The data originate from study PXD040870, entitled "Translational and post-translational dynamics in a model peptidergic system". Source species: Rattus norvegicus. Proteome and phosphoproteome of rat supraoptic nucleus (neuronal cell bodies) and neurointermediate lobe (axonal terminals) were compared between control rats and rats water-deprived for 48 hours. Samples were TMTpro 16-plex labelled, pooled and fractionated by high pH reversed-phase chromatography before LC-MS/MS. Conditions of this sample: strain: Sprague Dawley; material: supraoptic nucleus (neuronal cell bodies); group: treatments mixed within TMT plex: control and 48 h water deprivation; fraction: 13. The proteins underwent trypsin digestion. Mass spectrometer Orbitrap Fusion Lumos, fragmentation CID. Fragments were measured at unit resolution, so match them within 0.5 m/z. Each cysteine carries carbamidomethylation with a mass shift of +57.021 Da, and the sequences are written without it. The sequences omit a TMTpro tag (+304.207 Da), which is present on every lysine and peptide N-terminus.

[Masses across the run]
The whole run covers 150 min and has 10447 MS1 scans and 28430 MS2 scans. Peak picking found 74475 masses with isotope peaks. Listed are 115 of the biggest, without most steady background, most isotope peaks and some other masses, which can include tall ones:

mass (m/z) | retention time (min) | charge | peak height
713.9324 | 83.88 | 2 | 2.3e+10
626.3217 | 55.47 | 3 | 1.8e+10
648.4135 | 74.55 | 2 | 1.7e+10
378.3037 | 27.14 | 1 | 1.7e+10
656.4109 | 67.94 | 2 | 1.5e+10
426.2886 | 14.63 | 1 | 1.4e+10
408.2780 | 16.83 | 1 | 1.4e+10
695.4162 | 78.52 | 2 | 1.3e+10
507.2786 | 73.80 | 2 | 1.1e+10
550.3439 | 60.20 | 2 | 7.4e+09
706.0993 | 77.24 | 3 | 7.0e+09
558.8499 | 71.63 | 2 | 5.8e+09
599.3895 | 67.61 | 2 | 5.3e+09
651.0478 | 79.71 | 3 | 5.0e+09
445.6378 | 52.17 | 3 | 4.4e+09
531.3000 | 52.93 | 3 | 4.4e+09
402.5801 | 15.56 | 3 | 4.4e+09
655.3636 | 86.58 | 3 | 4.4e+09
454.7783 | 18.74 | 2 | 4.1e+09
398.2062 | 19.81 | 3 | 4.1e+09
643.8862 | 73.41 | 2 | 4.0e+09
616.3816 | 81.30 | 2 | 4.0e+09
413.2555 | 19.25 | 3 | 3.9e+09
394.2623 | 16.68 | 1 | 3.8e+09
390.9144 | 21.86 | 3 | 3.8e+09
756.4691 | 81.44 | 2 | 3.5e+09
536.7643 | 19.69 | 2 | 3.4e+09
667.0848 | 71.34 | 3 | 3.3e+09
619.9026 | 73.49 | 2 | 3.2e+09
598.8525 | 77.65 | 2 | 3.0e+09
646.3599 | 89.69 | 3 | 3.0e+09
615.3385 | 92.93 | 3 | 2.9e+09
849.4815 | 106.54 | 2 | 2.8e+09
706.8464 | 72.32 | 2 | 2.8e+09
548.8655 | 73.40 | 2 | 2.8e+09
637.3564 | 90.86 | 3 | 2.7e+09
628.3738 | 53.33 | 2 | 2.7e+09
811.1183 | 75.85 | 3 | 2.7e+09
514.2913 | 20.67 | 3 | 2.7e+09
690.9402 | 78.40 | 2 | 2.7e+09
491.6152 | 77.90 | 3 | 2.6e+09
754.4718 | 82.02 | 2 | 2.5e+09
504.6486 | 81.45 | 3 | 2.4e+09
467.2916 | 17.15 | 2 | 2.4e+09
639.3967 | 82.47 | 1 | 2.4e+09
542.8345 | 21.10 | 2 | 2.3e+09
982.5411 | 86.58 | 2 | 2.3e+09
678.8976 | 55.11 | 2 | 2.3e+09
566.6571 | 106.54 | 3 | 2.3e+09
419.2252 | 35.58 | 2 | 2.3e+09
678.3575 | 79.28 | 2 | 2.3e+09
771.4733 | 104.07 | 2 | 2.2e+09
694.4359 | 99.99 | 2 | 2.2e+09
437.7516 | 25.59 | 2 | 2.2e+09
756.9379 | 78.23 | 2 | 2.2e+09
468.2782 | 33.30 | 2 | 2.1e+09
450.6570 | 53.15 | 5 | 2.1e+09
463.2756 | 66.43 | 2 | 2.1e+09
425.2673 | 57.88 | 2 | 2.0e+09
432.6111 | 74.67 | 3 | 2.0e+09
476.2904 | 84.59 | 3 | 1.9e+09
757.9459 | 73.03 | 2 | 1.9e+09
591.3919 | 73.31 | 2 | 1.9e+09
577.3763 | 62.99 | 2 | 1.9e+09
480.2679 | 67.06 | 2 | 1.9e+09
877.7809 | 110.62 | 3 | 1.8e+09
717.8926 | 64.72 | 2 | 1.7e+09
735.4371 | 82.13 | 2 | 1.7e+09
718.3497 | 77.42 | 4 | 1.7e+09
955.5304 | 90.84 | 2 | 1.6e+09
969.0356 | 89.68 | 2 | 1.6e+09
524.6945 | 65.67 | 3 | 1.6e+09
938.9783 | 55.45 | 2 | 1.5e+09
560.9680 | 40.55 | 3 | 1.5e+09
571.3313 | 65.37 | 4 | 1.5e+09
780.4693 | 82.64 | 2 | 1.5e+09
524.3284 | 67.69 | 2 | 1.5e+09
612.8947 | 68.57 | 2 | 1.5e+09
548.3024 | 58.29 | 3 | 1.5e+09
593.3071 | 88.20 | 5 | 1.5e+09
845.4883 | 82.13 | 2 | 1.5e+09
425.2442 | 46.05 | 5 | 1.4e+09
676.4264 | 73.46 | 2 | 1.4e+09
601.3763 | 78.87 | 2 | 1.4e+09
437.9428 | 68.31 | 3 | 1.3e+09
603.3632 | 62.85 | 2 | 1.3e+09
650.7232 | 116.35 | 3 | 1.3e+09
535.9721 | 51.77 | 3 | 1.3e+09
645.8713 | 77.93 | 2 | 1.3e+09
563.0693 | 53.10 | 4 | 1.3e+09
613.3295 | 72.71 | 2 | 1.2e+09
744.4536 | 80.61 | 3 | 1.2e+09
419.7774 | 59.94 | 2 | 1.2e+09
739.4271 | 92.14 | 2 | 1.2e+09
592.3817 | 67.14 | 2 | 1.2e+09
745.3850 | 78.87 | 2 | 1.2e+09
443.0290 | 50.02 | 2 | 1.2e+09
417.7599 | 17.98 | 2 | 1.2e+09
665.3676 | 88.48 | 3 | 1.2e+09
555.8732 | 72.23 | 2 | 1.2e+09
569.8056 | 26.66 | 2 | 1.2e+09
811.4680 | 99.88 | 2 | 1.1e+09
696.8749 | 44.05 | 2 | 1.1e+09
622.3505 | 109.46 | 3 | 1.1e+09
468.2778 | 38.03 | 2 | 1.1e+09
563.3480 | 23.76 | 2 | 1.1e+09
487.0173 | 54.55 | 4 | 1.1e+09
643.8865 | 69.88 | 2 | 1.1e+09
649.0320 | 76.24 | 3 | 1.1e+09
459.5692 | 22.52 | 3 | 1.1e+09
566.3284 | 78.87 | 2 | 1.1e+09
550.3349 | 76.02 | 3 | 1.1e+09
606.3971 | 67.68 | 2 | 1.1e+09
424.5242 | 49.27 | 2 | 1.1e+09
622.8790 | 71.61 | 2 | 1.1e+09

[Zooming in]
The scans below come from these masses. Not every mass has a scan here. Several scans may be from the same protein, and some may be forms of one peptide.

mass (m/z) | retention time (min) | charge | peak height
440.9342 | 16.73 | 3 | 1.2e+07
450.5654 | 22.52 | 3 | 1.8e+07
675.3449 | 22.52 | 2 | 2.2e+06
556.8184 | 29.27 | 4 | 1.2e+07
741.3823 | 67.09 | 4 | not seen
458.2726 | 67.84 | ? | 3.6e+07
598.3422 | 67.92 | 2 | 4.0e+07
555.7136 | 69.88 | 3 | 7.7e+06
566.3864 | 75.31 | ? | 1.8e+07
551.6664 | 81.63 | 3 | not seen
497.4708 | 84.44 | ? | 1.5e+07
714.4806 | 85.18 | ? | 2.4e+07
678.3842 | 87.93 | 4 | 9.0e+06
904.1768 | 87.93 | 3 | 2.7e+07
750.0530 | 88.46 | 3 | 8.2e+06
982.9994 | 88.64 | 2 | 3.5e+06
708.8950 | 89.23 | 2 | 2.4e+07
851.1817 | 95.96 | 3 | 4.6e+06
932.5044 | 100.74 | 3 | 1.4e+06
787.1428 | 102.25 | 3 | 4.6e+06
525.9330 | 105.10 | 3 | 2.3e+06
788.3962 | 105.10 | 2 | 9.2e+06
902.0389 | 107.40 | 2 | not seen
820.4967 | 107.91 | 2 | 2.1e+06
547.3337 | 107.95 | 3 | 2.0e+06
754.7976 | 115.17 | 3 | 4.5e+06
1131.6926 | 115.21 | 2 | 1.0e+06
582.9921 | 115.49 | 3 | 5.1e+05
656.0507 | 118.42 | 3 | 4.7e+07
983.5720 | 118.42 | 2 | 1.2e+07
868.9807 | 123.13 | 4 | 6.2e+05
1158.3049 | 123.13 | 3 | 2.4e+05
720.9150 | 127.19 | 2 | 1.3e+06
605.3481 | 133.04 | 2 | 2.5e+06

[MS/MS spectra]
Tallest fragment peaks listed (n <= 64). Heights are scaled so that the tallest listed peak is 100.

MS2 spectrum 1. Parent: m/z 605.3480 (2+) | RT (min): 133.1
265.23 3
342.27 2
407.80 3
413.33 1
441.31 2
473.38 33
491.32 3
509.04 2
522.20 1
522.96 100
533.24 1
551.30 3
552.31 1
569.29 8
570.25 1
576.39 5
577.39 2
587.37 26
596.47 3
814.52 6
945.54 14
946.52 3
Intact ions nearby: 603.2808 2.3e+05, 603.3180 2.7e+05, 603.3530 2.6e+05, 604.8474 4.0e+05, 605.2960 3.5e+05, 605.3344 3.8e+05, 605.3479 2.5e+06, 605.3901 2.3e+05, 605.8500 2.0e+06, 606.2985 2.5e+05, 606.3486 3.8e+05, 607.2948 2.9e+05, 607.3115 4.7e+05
Hits:
* EGLPLMVF, probability 0.99
Source protein: Acetyl-CoA carboxylase 1 (Acaca, P11497)
What each peak is: y2 (265.23); b2-H2O (473.38); b2 (491.32); a3 (576.39); b3-NH3 (587.37); precursor-H2O(2+) (596.47); b5 (814.52); b6 (945.54); b6 M+1 (946.52)

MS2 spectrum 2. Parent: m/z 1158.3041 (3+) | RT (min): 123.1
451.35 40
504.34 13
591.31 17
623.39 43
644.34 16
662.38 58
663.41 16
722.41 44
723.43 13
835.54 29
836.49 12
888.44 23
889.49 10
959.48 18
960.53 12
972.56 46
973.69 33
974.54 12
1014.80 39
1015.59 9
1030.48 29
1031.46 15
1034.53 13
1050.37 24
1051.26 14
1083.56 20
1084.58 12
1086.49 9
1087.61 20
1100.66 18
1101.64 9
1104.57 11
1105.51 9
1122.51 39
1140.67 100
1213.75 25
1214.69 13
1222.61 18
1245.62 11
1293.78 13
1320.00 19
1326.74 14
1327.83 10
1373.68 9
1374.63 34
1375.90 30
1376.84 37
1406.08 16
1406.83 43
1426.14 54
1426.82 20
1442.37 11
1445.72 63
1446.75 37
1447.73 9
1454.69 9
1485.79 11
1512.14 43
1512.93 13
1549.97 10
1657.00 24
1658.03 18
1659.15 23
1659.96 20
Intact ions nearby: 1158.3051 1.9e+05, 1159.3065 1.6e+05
Hits:
* AGASAPEAAGSAEAPLQYSLLLQHLVGDK, probability 0.99
Source protein: Mitochondrial import inner membrane translocase subunit Tim22 (Timm22, Q9JKW1)
What each peak is: y1 (451.35); b3 (504.34); b4 (591.31); y3 (623.39); b5-H2O or y14(3+) (644.34); b5 (662.38); b5 M+1 (663.41); y4 (722.41); y5 (835.54); y5 M+1 (836.49); b7 (888.44); b7 M+1 (889.49); b8 (959.48); b8 M+1 (960.53); y6 (972.56); y6 M+1 (973.69); y15(2+) (1014.80); b9 (1030.48); b9 M+1 (1031.46); y16(2+) (1050.37); y7-NH3 (1083.56); y7-NH3 M+1 (1084.58); b10 (1087.61); y7 (1100.66); y7 M+1 (1101.64); y8 (1213.75); y8 M+1 (1214.69); y20(2+) (1222.61); b12 (1245.62); b24(2+) (1320.00); y9 (1326.74); y9 M+1 (1327.83); b13 (1374.63); b26(2+) (1426.14); b14 (1445.72); b14 M+1 (1446.75); b27(2+) (1454.69); y26(2+) (1485.79); b28(2+) (1512.14)

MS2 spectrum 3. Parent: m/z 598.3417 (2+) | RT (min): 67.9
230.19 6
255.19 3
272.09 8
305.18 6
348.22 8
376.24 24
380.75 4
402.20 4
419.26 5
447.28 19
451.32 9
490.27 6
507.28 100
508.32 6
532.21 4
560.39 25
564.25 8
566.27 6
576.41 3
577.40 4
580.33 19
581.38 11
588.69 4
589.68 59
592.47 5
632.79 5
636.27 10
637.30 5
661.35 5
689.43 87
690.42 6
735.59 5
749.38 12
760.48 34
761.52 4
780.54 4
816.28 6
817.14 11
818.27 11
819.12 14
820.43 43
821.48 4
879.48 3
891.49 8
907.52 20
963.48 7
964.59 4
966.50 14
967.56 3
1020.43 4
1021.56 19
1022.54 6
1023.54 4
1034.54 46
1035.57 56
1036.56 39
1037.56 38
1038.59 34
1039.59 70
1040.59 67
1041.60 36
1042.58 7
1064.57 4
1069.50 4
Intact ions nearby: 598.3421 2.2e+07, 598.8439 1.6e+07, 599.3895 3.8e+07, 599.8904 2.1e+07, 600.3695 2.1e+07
Hits:
* AAIEAFNR, probability 0.99
Source protein: Signal recognition particle subunit SRP68 (Srp68, A0A8I6G2B2)
What each peak is: y2-NH3 (272.09); a1 (348.22); b1 (376.24); b2 (447.28); y4-NH3 (490.27); y4 (507.28); y4 M+1 (508.32); b3 (560.39); precursor-H2O(2+) (589.68); y5 (636.27); y5 M+1 (637.30); b4 (689.43); b4 M+1 (690.42); y6 (749.38); b5 (760.48); b5 M+1 (761.52); y7 (820.43); y7 M+1 (821.48); a6 (879.48); b6 (907.52); b7 (1021.56); b7 M+1 (1022.54)

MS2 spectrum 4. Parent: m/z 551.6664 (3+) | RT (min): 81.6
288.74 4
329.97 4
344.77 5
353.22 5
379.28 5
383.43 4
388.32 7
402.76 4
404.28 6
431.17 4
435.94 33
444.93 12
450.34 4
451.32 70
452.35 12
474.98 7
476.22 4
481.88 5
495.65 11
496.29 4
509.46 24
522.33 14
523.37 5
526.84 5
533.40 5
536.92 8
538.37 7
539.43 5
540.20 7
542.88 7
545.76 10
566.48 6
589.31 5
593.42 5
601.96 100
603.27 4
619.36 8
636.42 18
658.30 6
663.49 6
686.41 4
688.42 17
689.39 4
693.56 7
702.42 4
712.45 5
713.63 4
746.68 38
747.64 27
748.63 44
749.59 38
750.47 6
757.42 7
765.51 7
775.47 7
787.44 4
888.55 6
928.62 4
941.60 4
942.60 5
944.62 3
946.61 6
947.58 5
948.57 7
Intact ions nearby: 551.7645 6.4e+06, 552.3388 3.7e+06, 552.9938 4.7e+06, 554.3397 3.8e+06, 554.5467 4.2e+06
Hits:
* GNLVSIENAK, probability 0.99
Source protein: Macrophage mannose receptor 1 (Mrc1, D3ZD31)
What each peak is: b6-H2O(2+) (435.94); b6(2+) (444.93); y1 (451.32); y1 M+1 (452.35); b7(2+) (509.46); y2 (522.33); y2 M+1 (523.37); precursor-H2O(3+) (545.76); b9(2+) (601.96); y3-NH3 (619.36); y3 (636.42); b4 (688.42); b4 M+1 (689.39); y4 (765.51); b5 (775.47); b6 (888.55)

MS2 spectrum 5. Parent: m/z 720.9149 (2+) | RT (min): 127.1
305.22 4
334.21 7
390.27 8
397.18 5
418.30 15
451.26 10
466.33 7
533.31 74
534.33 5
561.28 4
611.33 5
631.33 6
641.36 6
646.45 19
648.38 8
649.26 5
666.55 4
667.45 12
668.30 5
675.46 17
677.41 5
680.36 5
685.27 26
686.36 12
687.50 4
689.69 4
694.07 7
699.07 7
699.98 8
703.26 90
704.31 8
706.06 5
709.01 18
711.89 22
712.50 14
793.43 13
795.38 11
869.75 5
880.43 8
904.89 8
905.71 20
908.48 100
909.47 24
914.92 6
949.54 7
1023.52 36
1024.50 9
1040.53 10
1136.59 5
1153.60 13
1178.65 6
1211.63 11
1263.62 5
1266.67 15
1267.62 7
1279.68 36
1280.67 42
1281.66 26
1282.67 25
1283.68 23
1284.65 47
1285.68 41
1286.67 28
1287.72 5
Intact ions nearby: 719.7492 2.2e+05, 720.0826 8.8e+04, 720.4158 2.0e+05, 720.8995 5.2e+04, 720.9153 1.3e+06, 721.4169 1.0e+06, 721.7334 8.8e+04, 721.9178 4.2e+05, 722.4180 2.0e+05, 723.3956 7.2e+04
Hits:
* LDLFSCLLR, probability 0.99
Source protein: BMP/retinoic acid-inducible neural-specific protein 2 (Brinp2, Q8K1M8) (or a close relative)
What each peak is: a1 (390.27); b1 (418.30); b2 (533.31); b2 M+1 (534.33); y4 (561.28); y5-NH3 (631.33); b3 (646.45); y5 (648.38); precursor-H2O(2+) (711.89); b4 (793.43); y6 (795.38); b5 (880.43); y7 (908.48); y7 M+1 (909.47); y8 (1023.52); y8 M+1 (1024.50); b6 (1040.53); b7-NH3 (1136.59); b7 (1153.60); b8 (1266.67); b8 M+1 (1267.62)

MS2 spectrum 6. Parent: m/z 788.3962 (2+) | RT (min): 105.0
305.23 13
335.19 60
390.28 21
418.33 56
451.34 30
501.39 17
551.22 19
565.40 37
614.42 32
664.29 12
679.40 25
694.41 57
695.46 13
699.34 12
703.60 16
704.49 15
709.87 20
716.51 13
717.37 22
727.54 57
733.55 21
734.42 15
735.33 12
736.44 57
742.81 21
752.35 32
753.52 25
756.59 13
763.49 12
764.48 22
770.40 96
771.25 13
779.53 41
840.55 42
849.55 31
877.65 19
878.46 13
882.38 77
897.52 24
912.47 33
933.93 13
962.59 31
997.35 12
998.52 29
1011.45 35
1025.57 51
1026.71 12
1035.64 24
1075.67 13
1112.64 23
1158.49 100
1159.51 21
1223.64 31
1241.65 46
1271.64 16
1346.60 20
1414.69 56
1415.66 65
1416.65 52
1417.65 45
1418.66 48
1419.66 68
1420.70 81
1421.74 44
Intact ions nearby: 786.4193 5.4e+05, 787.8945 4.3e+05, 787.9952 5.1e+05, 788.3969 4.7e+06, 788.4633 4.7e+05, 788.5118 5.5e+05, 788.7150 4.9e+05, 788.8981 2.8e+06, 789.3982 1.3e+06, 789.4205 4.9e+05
Hits:
* LFESMLSECR, probability 0.99
Source protein: Signal recognition particle subunit SRP68 (Srp68, A0A8I6G2B2)
What each peak is: y2 (335.19); a1 (390.28); b1 (418.33); y4 (551.22); b2 (565.40); y5 (664.29); b3 (694.41); b3 M+1 (695.46); b4-H2O (763.49); precursor-H2O(2+) (779.53); y7 (882.38); b5 (912.47); y8 (1011.45); b6 (1025.57); b6 M+1 (1026.71); b7 (1112.64); y9 (1158.49); y9 M+1 (1159.51); b8-H2O (1223.64); b8 (1241.65)

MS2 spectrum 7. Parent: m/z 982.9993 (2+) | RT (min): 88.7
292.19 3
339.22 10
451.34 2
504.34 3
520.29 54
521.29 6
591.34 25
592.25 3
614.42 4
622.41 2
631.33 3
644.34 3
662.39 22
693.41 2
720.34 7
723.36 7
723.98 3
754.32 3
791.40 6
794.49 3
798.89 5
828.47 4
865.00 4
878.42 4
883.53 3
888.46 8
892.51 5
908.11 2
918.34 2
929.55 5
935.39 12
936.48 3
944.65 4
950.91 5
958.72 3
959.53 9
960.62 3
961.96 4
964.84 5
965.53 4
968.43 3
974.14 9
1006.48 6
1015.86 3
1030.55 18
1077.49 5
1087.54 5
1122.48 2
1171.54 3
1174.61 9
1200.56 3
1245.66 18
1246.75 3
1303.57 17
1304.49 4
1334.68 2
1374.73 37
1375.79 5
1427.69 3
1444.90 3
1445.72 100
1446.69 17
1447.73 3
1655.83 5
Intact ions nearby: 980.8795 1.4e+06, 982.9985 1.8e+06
Compared with scan 2, the neutral mass is about 1507.91 Da lighter. Shared peaks include scan 2's b3, b5, b7, b8, b9, b10, b12 and b14.
Hits:
* AGASAPEAAGSAEAPLQY, probability 0.99
Source protein: Mitochondrial import inner membrane translocase subunit Tim22 (Timm22, Q9JKW1)
What each peak is: y2-H2O (292.19); b3 (504.34); y4 (520.29); y4 M+1 (521.29); y5 or b4 (591.34); b5-H2O (644.34); b5 (662.39); y6 (720.34); y7 (791.40); y8 (878.42); b7 (888.46); y9-NH3 (918.34); y9 (935.39); y9 M+1 (936.48); b8 (959.53); b8 M+1 (960.62); precursor-H2O(2+) (974.14); y10 (1006.48); b9 (1030.55); y11 (1077.49); b10 (1087.54); b11 (1174.61); b12 (1245.66); b12 M+1 (1246.75); y13 (1303.57); y13 M+1 (1304.49); y14 or b13 (1374.73); b14-H2O (1427.69); b14 (1445.72); b14 M+1 (1446.69); b16 (1655.83)

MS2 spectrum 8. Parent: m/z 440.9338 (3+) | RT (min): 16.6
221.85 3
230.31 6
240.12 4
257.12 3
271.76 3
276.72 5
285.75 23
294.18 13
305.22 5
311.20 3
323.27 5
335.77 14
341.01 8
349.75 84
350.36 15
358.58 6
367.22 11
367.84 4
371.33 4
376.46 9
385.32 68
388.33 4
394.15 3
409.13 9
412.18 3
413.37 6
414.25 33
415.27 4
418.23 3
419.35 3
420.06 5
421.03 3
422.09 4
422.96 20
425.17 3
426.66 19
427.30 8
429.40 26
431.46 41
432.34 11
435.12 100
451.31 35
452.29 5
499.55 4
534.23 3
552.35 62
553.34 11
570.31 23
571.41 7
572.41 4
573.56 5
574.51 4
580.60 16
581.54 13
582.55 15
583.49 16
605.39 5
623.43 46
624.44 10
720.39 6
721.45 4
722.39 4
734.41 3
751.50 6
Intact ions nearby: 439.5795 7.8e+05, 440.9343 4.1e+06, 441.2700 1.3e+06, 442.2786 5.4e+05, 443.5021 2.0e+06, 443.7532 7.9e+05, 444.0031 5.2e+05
Hits: no reliable match

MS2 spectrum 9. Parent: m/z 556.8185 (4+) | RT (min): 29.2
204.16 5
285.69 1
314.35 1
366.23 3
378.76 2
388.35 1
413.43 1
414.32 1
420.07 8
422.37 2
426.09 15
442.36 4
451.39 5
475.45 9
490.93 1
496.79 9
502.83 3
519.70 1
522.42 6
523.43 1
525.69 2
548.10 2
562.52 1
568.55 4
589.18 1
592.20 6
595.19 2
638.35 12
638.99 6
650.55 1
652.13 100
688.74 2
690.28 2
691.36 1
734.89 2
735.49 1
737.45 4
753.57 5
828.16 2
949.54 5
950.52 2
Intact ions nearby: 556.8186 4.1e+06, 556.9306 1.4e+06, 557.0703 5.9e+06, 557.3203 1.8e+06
Hits:
* HQGESKPDSQAK, probability 0.99
Source protein: Transcription elongation factor A like 3 (Tceal6, M0RBL8)
What each peak is: b4(2+) (378.76); b6-H2O(3+) (420.07); b6(3+) (426.09); b1 (442.36); y1 (451.39); y6(2+) (475.45); b8(3+) (496.79); y2 (522.42); y2 M+1 (523.43); y11(3+) (595.19); b6(2+) (638.35); y4 (737.45); y6 (949.54); y6 M+1 (950.52)

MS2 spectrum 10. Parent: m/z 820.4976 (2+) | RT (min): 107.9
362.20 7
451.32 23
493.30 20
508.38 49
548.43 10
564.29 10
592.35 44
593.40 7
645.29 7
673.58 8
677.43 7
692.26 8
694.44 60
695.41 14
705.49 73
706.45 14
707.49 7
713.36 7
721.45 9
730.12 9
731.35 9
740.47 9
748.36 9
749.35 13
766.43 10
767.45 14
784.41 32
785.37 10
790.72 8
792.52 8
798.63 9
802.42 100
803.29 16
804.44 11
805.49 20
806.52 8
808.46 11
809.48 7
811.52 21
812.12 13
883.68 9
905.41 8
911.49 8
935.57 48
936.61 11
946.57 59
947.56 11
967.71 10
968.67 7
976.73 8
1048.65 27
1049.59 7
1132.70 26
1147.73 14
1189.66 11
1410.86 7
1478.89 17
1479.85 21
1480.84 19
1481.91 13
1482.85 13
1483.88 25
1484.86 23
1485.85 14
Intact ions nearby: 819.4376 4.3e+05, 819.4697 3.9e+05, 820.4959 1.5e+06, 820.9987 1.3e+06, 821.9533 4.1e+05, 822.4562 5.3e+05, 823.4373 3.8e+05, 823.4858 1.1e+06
Hits:
* GMVILQWGK, probability 0.99
Source protein: F-box only protein 30 (Fbxo30, Q5XI67)
What each peak is: b1 (362.20); y1 (451.32); b2 (493.30); y2 (508.38); a3 (564.29); b3 (592.35); b3 M+1 (593.40); y3 (694.44); y3 M+1 (695.41); b4 (705.49); b4 M+1 (706.45); y4-NH3 (805.49); y4-NH3 M+1 (806.52); precursor-H2O(2+) (811.52); y5 (935.57); y5 M+1 (936.61); b6 (946.57); b6 M+1 (947.56); y6 (1048.65); y6 M+1 (1049.59); b7 (1132.70); y7 (1147.73); b8 (1189.66)

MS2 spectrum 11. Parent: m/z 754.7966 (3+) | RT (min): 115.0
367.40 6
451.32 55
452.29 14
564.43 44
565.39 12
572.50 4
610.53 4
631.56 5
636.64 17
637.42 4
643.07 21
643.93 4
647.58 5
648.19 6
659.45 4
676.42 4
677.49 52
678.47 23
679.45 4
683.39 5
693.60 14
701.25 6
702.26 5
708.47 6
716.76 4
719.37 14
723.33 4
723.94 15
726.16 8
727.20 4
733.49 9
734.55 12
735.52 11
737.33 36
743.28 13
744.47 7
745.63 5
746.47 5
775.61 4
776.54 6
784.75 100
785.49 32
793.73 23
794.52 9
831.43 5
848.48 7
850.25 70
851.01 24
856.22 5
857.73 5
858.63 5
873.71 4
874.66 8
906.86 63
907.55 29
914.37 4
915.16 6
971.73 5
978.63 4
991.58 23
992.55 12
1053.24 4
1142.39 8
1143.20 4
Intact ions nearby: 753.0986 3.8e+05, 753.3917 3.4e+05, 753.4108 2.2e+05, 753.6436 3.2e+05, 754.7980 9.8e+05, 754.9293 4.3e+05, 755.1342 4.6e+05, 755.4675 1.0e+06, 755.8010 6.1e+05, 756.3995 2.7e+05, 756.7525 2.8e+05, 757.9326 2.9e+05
Hits:
* LNIVSCPPVTTVLIK, probability 0.99
Source protein: Amyloid-beta A4 precursor protein-binding family A member 2 (Apba2, O35431)
What each peak is: y1 (451.32); y1 M+1 (452.29); y2 (564.43); y2 M+1 (565.39); y9(2+) (636.64); b9(2+) (643.07); y3-H2O (659.45); y3 (677.49); y3 M+1 (678.47); b10(2+) (693.60); y4 (776.54); b12-H2O(2+) (784.75); b12(2+) (793.73); b5 (831.43); b13(2+) (850.25); b14(2+) (906.86); y6 (978.63); b6 (991.58); b6 M+1 (992.55)

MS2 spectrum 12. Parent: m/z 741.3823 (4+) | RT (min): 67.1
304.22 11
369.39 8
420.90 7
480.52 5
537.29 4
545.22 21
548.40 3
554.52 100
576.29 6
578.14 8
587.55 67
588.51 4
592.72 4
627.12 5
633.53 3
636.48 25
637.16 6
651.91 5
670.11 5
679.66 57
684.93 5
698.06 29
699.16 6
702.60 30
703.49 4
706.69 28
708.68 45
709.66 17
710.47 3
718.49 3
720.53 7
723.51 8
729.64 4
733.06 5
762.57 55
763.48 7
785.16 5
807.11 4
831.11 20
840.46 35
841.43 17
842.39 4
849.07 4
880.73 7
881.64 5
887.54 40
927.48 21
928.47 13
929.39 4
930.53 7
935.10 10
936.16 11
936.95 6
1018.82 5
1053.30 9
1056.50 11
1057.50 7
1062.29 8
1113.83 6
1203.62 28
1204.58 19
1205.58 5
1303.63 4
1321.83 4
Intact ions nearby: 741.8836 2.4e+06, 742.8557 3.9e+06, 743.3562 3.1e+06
Hits:
* KPSTEGGEEHVFESPPVQDER, probability 0.99
Source protein: SAM and SH3 domain containing 1 (Sash1, A0A8I6GLI1)
What each peak is: y2 (304.22); b1(2+) (369.39); y7(2+) (420.90); b10(3+) (554.52); b11(3+) (587.55); b7(2+) (633.53); b12(3+) (636.48); y11(2+) (651.91); b13(3+) (679.66); b8(2+) (698.06); b14(3+) (708.68); y12(2+) (720.53); b9(2+) (762.57); b10(2+) (831.11); y7 (840.46); y7 M+1 (841.43); b11(2+) (880.73); b19(3+) (887.54); y8 (927.48); y8 M+1 (928.47); b14-H2O(2+) (1053.30); y9 (1056.50); y9 M+1 (1057.50); b14(2+) (1062.29); y10 (1203.62); y10 M+1 (1204.58)

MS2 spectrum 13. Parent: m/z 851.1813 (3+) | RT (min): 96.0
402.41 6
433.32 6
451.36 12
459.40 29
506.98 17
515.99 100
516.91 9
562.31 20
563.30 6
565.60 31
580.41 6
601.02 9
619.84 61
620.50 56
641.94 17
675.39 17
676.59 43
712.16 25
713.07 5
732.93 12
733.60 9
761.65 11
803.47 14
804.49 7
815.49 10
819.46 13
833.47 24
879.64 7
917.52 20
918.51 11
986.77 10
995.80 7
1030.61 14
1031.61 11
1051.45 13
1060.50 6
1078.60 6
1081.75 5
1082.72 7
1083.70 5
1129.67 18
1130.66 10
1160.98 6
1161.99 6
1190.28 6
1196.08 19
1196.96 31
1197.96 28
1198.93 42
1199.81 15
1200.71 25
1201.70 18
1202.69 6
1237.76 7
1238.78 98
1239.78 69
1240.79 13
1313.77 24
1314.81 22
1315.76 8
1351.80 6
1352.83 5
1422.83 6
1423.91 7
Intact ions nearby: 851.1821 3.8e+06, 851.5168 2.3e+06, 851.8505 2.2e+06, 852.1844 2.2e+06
Hits:
* QELQNLVAIPEKEK, probability 0.99
Source protein: bMERB domain-containing protein 1 (Bmerb1, Q5FVJ5)
What each peak is: y1 (451.36); b5(2+) (459.40); y3(2+) (506.98); b6(2+) (515.99); b2 (562.31); b2 M+1 (563.30); b7(2+) (565.60); y2 (580.41); b8(2+) (601.02); y5(2+) (619.84); b3 (675.39); y6(2+) (676.59); y7(2+) (712.16); y8(2+) or b11-H2O(2+) (761.65); b4 (803.47); b4 M+1 (804.49); b5 (917.52); b5 M+1 (918.51); b12(2+) or y12-H2O(2+) (986.77); y12(2+) (995.80); b6 (1030.61); b6 M+1 (1031.61); b13(2+) or y13-H2O(2+) (1051.45); b7 (1129.67); b7 M+1 (1130.66); b8 (1200.71); b8 M+1 (1201.70); y5 (1238.78); y5 M+1 (1239.78); b9 (1313.77); b9 M+1 (1314.81); y6 (1351.80); y6 M+1 (1352.83); y7 (1422.83); y7 M+1 (1423.91)

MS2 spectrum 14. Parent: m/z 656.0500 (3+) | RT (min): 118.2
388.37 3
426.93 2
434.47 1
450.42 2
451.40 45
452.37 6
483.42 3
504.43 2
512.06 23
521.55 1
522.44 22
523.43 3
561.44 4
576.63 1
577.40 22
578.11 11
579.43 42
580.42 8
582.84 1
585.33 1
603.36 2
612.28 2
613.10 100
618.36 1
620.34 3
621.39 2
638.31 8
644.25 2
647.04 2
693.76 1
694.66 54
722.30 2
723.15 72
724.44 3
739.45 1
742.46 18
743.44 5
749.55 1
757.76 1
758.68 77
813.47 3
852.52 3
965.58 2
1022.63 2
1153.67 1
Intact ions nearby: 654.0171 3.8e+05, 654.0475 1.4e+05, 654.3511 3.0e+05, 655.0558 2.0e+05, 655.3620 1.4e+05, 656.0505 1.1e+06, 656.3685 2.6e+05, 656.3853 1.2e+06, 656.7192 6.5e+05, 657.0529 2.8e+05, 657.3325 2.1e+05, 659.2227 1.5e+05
Hits:
* YSALILGMAYGAK, probability 0.99
Source protein: ATP synthase F(0) complex subunit e, mitochondrial (Atp5me, P29419)
What each peak is: y1 (451.40); y1 M+1 (452.37); b6(2+) (483.42); b7(2+) (512.06); y2 (522.44); y2 M+1 (523.43); y3-H2O (561.44); b8(2+) (577.40); y3 (579.43); y3 M+1 (580.42); b9(2+) (613.10); b10(2+) (694.66); b11(2+) (723.15); y4-H2O (724.44); y4 (742.46); y4 M+1 (743.44); b12(2+) (758.68); y5 (813.47); b5 (852.52); b6 (965.58); b7 (1022.63); b8 (1153.67)

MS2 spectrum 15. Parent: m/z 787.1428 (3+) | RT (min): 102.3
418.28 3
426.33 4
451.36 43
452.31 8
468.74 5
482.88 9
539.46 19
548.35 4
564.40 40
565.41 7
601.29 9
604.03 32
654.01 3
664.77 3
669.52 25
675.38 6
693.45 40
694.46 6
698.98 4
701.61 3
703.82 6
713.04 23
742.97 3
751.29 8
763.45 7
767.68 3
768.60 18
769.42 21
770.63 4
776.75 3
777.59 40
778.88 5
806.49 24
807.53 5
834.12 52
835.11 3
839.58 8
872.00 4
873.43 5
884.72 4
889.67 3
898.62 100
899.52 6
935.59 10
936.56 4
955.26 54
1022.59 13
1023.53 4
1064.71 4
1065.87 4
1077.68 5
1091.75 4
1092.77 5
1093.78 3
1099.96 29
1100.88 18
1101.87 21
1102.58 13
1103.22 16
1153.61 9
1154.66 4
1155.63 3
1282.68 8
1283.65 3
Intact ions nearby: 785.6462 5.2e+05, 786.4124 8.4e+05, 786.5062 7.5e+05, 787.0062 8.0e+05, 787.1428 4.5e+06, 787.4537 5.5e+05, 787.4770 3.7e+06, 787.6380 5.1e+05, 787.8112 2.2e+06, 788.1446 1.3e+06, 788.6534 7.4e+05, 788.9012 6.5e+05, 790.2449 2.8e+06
Hits:
* KNLIEMSELEIK, probability 0.99
Source protein: Sorting nexin-5 (Snx5, B1H267)
What each peak is: b2(2+) (426.33); y1 (451.36); y1 M+1 (452.31); b3(2+) (482.88); b4(2+) (539.46); y2 (564.40); y2 M+1 (565.41); b5(2+) (604.03); b6(2+) (669.52); y3 (693.45); y3 M+1 (694.46); b7(2+) (713.04); b8-H2O(2+) (768.60); b8(2+) (777.59); y4 (806.49); y4 M+1 (807.53); b9(2+) (834.12); b10(2+) (898.62); y5 (935.59); b11(2+) (955.26); y6 (1022.59); y6 M+1 (1023.53); b4 (1077.68); y7 (1153.61); y7 M+1 (1154.66); y8 (1282.68); y8 M+1 (1283.65)

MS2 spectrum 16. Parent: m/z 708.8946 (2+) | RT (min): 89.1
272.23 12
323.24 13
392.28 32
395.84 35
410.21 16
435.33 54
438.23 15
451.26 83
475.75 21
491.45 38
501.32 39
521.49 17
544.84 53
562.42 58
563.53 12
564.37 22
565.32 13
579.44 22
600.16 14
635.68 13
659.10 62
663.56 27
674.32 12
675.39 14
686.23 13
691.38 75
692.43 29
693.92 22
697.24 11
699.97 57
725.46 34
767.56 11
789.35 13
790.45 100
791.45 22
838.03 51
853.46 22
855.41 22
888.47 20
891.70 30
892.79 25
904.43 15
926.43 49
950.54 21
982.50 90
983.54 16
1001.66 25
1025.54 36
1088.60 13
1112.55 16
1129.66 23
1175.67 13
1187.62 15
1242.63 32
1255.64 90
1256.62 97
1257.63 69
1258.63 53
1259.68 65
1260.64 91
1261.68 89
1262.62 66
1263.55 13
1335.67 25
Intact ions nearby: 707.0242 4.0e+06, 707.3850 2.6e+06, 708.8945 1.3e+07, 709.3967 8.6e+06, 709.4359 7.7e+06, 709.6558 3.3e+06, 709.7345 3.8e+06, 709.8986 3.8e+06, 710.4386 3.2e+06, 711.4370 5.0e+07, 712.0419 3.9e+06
Hits:
* SVAYQEFLR, probability 0.99
Source protein: Amyloid-beta A4 precursor protein-binding family A member 2 (Apba2, O35431) (or a close relative)
What each peak is: b1 (392.28); y3 (435.33); b2 (491.45); b3 (562.42); b3 M+1 (563.53); y4 (564.37); y5-NH3 (675.39); y5 (692.43); precursor-H2O(2+) (699.97); b4 (725.46); b5 (853.46); y6 (855.41); y7 (926.43); b6 (982.50); b6 M+1 (983.54); y8 (1025.54); b7-NH3 (1112.55); b7 (1129.66); b8 (1242.63)

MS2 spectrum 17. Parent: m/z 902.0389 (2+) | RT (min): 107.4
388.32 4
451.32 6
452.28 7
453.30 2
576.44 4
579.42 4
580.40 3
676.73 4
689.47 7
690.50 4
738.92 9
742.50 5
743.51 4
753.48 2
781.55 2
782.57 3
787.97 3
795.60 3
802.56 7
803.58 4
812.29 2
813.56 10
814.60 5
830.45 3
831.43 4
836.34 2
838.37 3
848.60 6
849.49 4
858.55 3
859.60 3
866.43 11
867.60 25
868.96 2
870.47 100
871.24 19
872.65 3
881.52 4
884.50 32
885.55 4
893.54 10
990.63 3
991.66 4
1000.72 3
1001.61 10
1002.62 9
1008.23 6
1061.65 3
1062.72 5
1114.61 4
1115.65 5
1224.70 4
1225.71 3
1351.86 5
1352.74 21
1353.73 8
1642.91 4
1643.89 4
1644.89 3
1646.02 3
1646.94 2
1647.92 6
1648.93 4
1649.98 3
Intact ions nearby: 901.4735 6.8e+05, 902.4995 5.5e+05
Compared with scan 14, the neutral mass is about 163.06 Da lighter. Recurring here: that scan's y1, y3, y4 and y5. Moved by the same mass: that scan's b5 to 689.47 (b4 here), b6 to 802.56 (b5 here), b7 to 859.60 (b6 here), b8 to 990.63 (b7 here).
Hits:
* SALILGMAYGAK, probability 0.99
Source protein: ATP synthase F(0) complex subunit e, mitochondrial (Atp5me, P29419)
What each peak is: y1 (451.32); b3 (576.44); y3 (579.42); b4 (689.47); b4 M+1 (690.50); y4 (742.50); b5 (802.56); b5 M+1 (803.58); y5 (813.56); y5 M+1 (814.60); b6 (859.60); b7 (990.63); y7 (1001.61); b8 (1061.65); y8 (1114.61); b9 (1224.70); b9 M+1 (1225.71); b11 (1352.74); b11 M+1 (1353.73)

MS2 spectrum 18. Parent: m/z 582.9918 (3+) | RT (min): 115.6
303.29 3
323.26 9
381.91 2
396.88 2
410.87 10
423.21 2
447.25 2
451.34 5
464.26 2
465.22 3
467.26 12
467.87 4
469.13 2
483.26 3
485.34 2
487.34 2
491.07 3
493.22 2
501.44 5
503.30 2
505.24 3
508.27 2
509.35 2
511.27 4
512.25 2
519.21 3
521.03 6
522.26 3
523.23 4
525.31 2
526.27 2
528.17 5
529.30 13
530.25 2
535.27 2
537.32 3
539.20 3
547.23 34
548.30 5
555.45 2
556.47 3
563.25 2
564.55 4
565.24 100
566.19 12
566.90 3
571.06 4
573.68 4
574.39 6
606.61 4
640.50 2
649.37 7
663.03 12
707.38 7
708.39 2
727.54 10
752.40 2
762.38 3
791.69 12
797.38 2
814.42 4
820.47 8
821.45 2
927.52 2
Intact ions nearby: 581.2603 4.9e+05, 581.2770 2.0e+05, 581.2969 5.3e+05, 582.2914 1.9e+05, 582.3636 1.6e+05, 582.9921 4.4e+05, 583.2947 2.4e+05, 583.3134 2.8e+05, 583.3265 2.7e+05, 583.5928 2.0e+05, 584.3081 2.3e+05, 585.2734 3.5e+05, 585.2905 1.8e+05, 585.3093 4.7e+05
Hits: unassigned

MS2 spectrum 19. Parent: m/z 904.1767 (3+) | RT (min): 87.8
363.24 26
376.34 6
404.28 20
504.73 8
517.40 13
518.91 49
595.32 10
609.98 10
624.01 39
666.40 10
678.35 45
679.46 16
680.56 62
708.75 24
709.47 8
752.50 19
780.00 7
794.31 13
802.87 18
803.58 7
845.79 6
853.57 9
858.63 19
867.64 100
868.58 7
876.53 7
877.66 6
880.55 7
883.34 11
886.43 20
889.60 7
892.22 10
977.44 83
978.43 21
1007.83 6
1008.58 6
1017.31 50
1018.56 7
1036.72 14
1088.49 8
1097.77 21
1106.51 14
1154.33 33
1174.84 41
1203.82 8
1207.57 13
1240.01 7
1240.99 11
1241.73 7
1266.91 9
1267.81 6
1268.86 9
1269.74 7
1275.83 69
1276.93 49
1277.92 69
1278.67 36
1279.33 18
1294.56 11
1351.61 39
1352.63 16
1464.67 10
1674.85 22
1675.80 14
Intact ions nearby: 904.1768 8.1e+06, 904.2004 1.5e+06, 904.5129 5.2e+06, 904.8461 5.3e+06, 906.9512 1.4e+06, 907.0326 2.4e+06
Hits:
* VISKPLLGSTEPSDTVDSTR, probability 0.99
Source protein: RCG35999, isoform CRA_b (Smtn, A6IKC2)
What each peak is: y3 (363.24); a1 (376.34); b1 (404.28); b2 (517.40); b4(2+) (518.91); y11-H2O(2+) (595.32); b6(2+) (624.01); y6 (678.35); y6 M+1 (679.46); b7(2+) (680.56); b8(2+) (709.47); b9(2+) (752.50); b10-H2O(2+) (794.31); b10(2+) (802.87); b11-H2O(2+) (858.63); b11(2+) (867.64); y8 (880.55); y9 (977.44); y9 M+1 (978.43); b14(2+) (1017.31); b4-H2O (1018.56); b4 (1036.72); y18(2+) (1097.77); y10 (1106.51); y19(2+) (1154.33); b17(2+) (1174.84); y11 (1207.57); b19(2+) (1268.86); y12 (1294.56); y13 (1351.61); y13 M+1 (1352.63); y14 (1464.67); y16 (1674.85); y16 M+1 (1675.80)

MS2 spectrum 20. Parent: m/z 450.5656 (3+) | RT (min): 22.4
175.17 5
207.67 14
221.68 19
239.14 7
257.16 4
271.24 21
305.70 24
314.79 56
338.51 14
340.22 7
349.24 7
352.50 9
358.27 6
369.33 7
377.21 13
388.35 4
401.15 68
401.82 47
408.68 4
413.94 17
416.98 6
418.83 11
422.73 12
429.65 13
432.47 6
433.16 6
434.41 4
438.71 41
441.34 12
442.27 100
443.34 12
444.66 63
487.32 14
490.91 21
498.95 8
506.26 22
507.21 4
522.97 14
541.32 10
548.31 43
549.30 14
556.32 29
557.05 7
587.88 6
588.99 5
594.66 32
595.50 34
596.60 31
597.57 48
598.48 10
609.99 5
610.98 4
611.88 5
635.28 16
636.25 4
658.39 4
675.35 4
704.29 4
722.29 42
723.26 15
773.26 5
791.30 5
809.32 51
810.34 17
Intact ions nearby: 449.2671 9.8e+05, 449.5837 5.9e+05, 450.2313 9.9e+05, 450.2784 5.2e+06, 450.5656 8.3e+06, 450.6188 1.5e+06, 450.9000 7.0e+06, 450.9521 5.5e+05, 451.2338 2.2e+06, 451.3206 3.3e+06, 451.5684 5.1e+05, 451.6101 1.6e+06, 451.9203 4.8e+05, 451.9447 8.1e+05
Hits:
* HVSSEEAMR, probability 0.99
Source protein: Transcription elongation factor A like 3 (Tceal6, M0RBL8)
What each peak is: y1 (175.17); b1(2+) (221.68); b2(2+) (271.24); b3(2+) (314.79); b4-H2O(2+) (349.24); b4(2+) (358.27); y3 (377.21); b5-H2O(2+) (413.94); b5(2+) (422.73); b1 (442.27); b1 M+1 (443.34); precursor-H2O(3+) (444.66); b6(2+) (487.32); y4 (506.26); y4 M+1 (507.21); b7(2+) (522.97); b2 (541.32); y5 (635.28); y5 M+1 (636.25); y6-H2O (704.29); y6 (722.29); y6 M+1 (723.26); y7-H2O (791.30); y7 (809.32); y7 M+1 (810.34)

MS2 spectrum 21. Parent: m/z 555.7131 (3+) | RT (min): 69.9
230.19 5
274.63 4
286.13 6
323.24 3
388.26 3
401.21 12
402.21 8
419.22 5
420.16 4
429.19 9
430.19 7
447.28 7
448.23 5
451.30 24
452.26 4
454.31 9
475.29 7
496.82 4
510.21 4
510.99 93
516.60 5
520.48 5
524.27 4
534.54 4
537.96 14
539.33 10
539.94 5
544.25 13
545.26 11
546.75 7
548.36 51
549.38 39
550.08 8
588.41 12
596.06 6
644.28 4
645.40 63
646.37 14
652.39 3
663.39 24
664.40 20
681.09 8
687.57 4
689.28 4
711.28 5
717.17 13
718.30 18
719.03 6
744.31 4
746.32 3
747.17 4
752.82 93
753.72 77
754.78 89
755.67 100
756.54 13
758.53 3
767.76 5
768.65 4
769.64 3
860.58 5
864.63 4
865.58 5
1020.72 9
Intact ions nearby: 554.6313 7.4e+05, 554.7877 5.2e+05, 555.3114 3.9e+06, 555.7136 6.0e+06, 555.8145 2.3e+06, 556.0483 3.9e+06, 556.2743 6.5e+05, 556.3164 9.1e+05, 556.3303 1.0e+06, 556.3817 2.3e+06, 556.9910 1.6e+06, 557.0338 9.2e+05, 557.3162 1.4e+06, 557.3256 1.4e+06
Hits:
* GLIKPPK, probability 0.99
Source protein: SAM and SH3 domain containing 1 (Sash1, A0A8I6GLI1)
What each peak is: y3(2+) (323.24); a2 (447.28); y1 (451.30); y1 M+1 (452.26); b2 (475.29); b4(2+) (510.99); y4(2+) (539.33); y2 (548.36); b3 (588.41); y5(2+) (596.06); y3 (645.40); y3 M+1 (646.37); y6(2+) (652.39); b4 (1020.72)

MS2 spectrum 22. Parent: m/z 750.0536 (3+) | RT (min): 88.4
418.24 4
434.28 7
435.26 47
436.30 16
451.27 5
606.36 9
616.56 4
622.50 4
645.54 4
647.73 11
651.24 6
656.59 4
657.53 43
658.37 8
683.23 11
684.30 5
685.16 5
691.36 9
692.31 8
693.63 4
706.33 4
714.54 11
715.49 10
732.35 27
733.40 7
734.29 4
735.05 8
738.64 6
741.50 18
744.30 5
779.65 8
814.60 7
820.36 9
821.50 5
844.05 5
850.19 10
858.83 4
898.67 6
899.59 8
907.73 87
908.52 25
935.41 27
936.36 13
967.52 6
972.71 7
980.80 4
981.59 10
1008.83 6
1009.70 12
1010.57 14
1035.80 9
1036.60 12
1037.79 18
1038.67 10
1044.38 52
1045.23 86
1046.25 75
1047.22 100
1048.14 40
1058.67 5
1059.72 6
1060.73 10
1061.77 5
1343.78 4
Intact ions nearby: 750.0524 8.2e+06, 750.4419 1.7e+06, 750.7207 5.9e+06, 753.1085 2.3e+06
Hits:
* EQEEDKEMADFLR, probability 0.99
Source protein: bMERB domain-containing protein 1 (Bmerb1, Q5FVJ5)
What each peak is: y3-NH3 (418.24); b1 (434.28); y3 (435.26); y3 M+1 (436.30); y8(2+) (657.53); b3 (691.36); precursor-H2O(3+) (744.30); y10(2+) (779.65); b8(2+) (814.60); b4 (820.36); b4 M+1 (821.50); y11(2+) (844.05); b9(2+) (850.19); b10(2+) (907.73); b5 (935.41); b5 M+1 (936.36); b12(2+) (1037.79)

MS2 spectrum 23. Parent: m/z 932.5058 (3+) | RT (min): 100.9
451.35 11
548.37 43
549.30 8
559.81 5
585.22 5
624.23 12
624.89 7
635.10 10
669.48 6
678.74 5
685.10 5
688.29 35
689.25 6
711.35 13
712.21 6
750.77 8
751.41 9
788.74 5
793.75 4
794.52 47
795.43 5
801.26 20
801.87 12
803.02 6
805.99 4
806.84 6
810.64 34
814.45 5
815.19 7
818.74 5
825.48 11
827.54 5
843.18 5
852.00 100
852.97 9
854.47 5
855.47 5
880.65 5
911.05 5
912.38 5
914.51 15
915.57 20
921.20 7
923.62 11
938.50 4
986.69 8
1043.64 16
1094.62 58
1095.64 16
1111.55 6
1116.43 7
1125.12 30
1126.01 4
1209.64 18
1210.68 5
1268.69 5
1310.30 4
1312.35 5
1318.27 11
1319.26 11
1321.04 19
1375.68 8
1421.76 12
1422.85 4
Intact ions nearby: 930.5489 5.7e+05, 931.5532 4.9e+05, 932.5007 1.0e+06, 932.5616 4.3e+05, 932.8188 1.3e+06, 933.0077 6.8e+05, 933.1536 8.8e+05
Hits: no reliable match

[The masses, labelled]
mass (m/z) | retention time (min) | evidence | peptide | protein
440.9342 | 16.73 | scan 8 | unknown | -
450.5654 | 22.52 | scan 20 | HVSSEEAMR | Tceal6
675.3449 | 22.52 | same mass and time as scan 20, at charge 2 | HVSSEEAMR | Tceal6
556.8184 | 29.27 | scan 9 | HQGESKPDSQAK | Tceal6
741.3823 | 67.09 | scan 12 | KPSTEGGEEHVFESPPVQDER | Sash1
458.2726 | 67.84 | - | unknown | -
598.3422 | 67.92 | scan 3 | AAIEAFNR | Srp68
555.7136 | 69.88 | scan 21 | GLIKPPK | Sash1
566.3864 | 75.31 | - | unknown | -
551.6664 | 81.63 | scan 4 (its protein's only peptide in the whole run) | GNLVSIENAK | Mrc1 (rests on one peptide)
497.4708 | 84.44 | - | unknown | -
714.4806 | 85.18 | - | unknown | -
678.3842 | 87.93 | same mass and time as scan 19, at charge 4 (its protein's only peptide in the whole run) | VISKPLLGSTEPSDTVDSTR | Smtn (rests on one peptide)
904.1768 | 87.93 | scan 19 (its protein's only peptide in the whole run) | VISKPLLGSTEPSDTVDSTR | Smtn (rests on one peptide)
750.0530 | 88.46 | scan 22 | EQEEDKEMADFLR | Bmerb1
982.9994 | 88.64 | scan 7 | AGASAPEAAGSAEAPLQY | Timm22
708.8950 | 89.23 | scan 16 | SVAYQEFLR | Apba2 (or a close relative)
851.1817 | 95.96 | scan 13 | QELQNLVAIPEKEK | Bmerb1
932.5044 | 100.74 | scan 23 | unknown | -
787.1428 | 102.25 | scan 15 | KNLIEMSELEIK | Snx5
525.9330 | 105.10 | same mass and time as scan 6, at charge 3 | LFESMLSECR | Srp68
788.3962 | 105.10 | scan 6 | LFESMLSECR | Srp68
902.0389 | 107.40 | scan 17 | SALILGMAYGAK | Atp5me
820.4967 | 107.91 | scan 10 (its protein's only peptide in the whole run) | GMVILQWGK | Fbxo30 (rests on one peptide)
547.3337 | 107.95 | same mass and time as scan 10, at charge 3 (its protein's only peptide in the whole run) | GMVILQWGK | Fbxo30 (rests on one peptide)
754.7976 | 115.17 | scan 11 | LNIVSCPPVTTVLIK | Apba2
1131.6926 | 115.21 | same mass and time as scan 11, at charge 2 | LNIVSCPPVTTVLIK | Apba2
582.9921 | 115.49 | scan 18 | unknown | -
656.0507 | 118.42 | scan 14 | YSALILGMAYGAK | Atp5me
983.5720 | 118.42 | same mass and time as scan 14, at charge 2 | YSALILGMAYGAK | Atp5me
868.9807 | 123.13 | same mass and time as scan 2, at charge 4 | AGASAPEAAGSAEAPLQYSLLLQHLVGDK | Timm22
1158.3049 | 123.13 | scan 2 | AGASAPEAAGSAEAPLQYSLLLQHLVGDK | Timm22
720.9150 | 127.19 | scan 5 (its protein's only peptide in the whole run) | LDLFSCLLR | Brinp2 (or a close relative) (rests on one peptide)
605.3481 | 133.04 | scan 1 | EGLPLMVF | Acaca

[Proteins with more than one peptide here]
- Scans 2 and 7: 2 peptides of Mitochondrial import inner membrane translocase subunit Tim22 (Timm22, Q9JKW1). These scans cover residues 6-34 of its 192 residues.
- Scans 3 and 6: 2 peptides of Signal recognition particle subunit SRP68 (Srp68, A0A8I6G2B2). These scans cover residues 273-280 and 403-412 of its 693 residues.
- Scans 9 and 20: 2 peptides of Transcription elongation factor A like 3 (Tceal6, M0RBL8). These scans cover residues 76-87 and 131-139 of its 199 residues.
- Scans 11 and 16: 2 peptides of Amyloid-beta A4 precursor protein-binding family A member 2 (Apba2, O35431). These scans cover residues 522-530 and 650-664 of its 750 residues. 1 of the peptides could also come from a close relative.
- Scans 12 and 21: 2 peptides of SAM and SH3 domain containing 1 (Sash1, A0A8I6GLI1). These scans cover residues 280-300 and 358-364 of its 1397 residues.
- Scans 13 and 22: 2 peptides of bMERB domain-containing protein 1 (Bmerb1, Q5FVJ5). These scans cover residues 91-104 and 140-152 of its 203 residues.
- Scans 14 and 17: 2 peptides of ATP synthase F(0) complex subunit e, mitochondrial (Atp5me, P29419). These scans cover residues 16-28 of its 71 residues.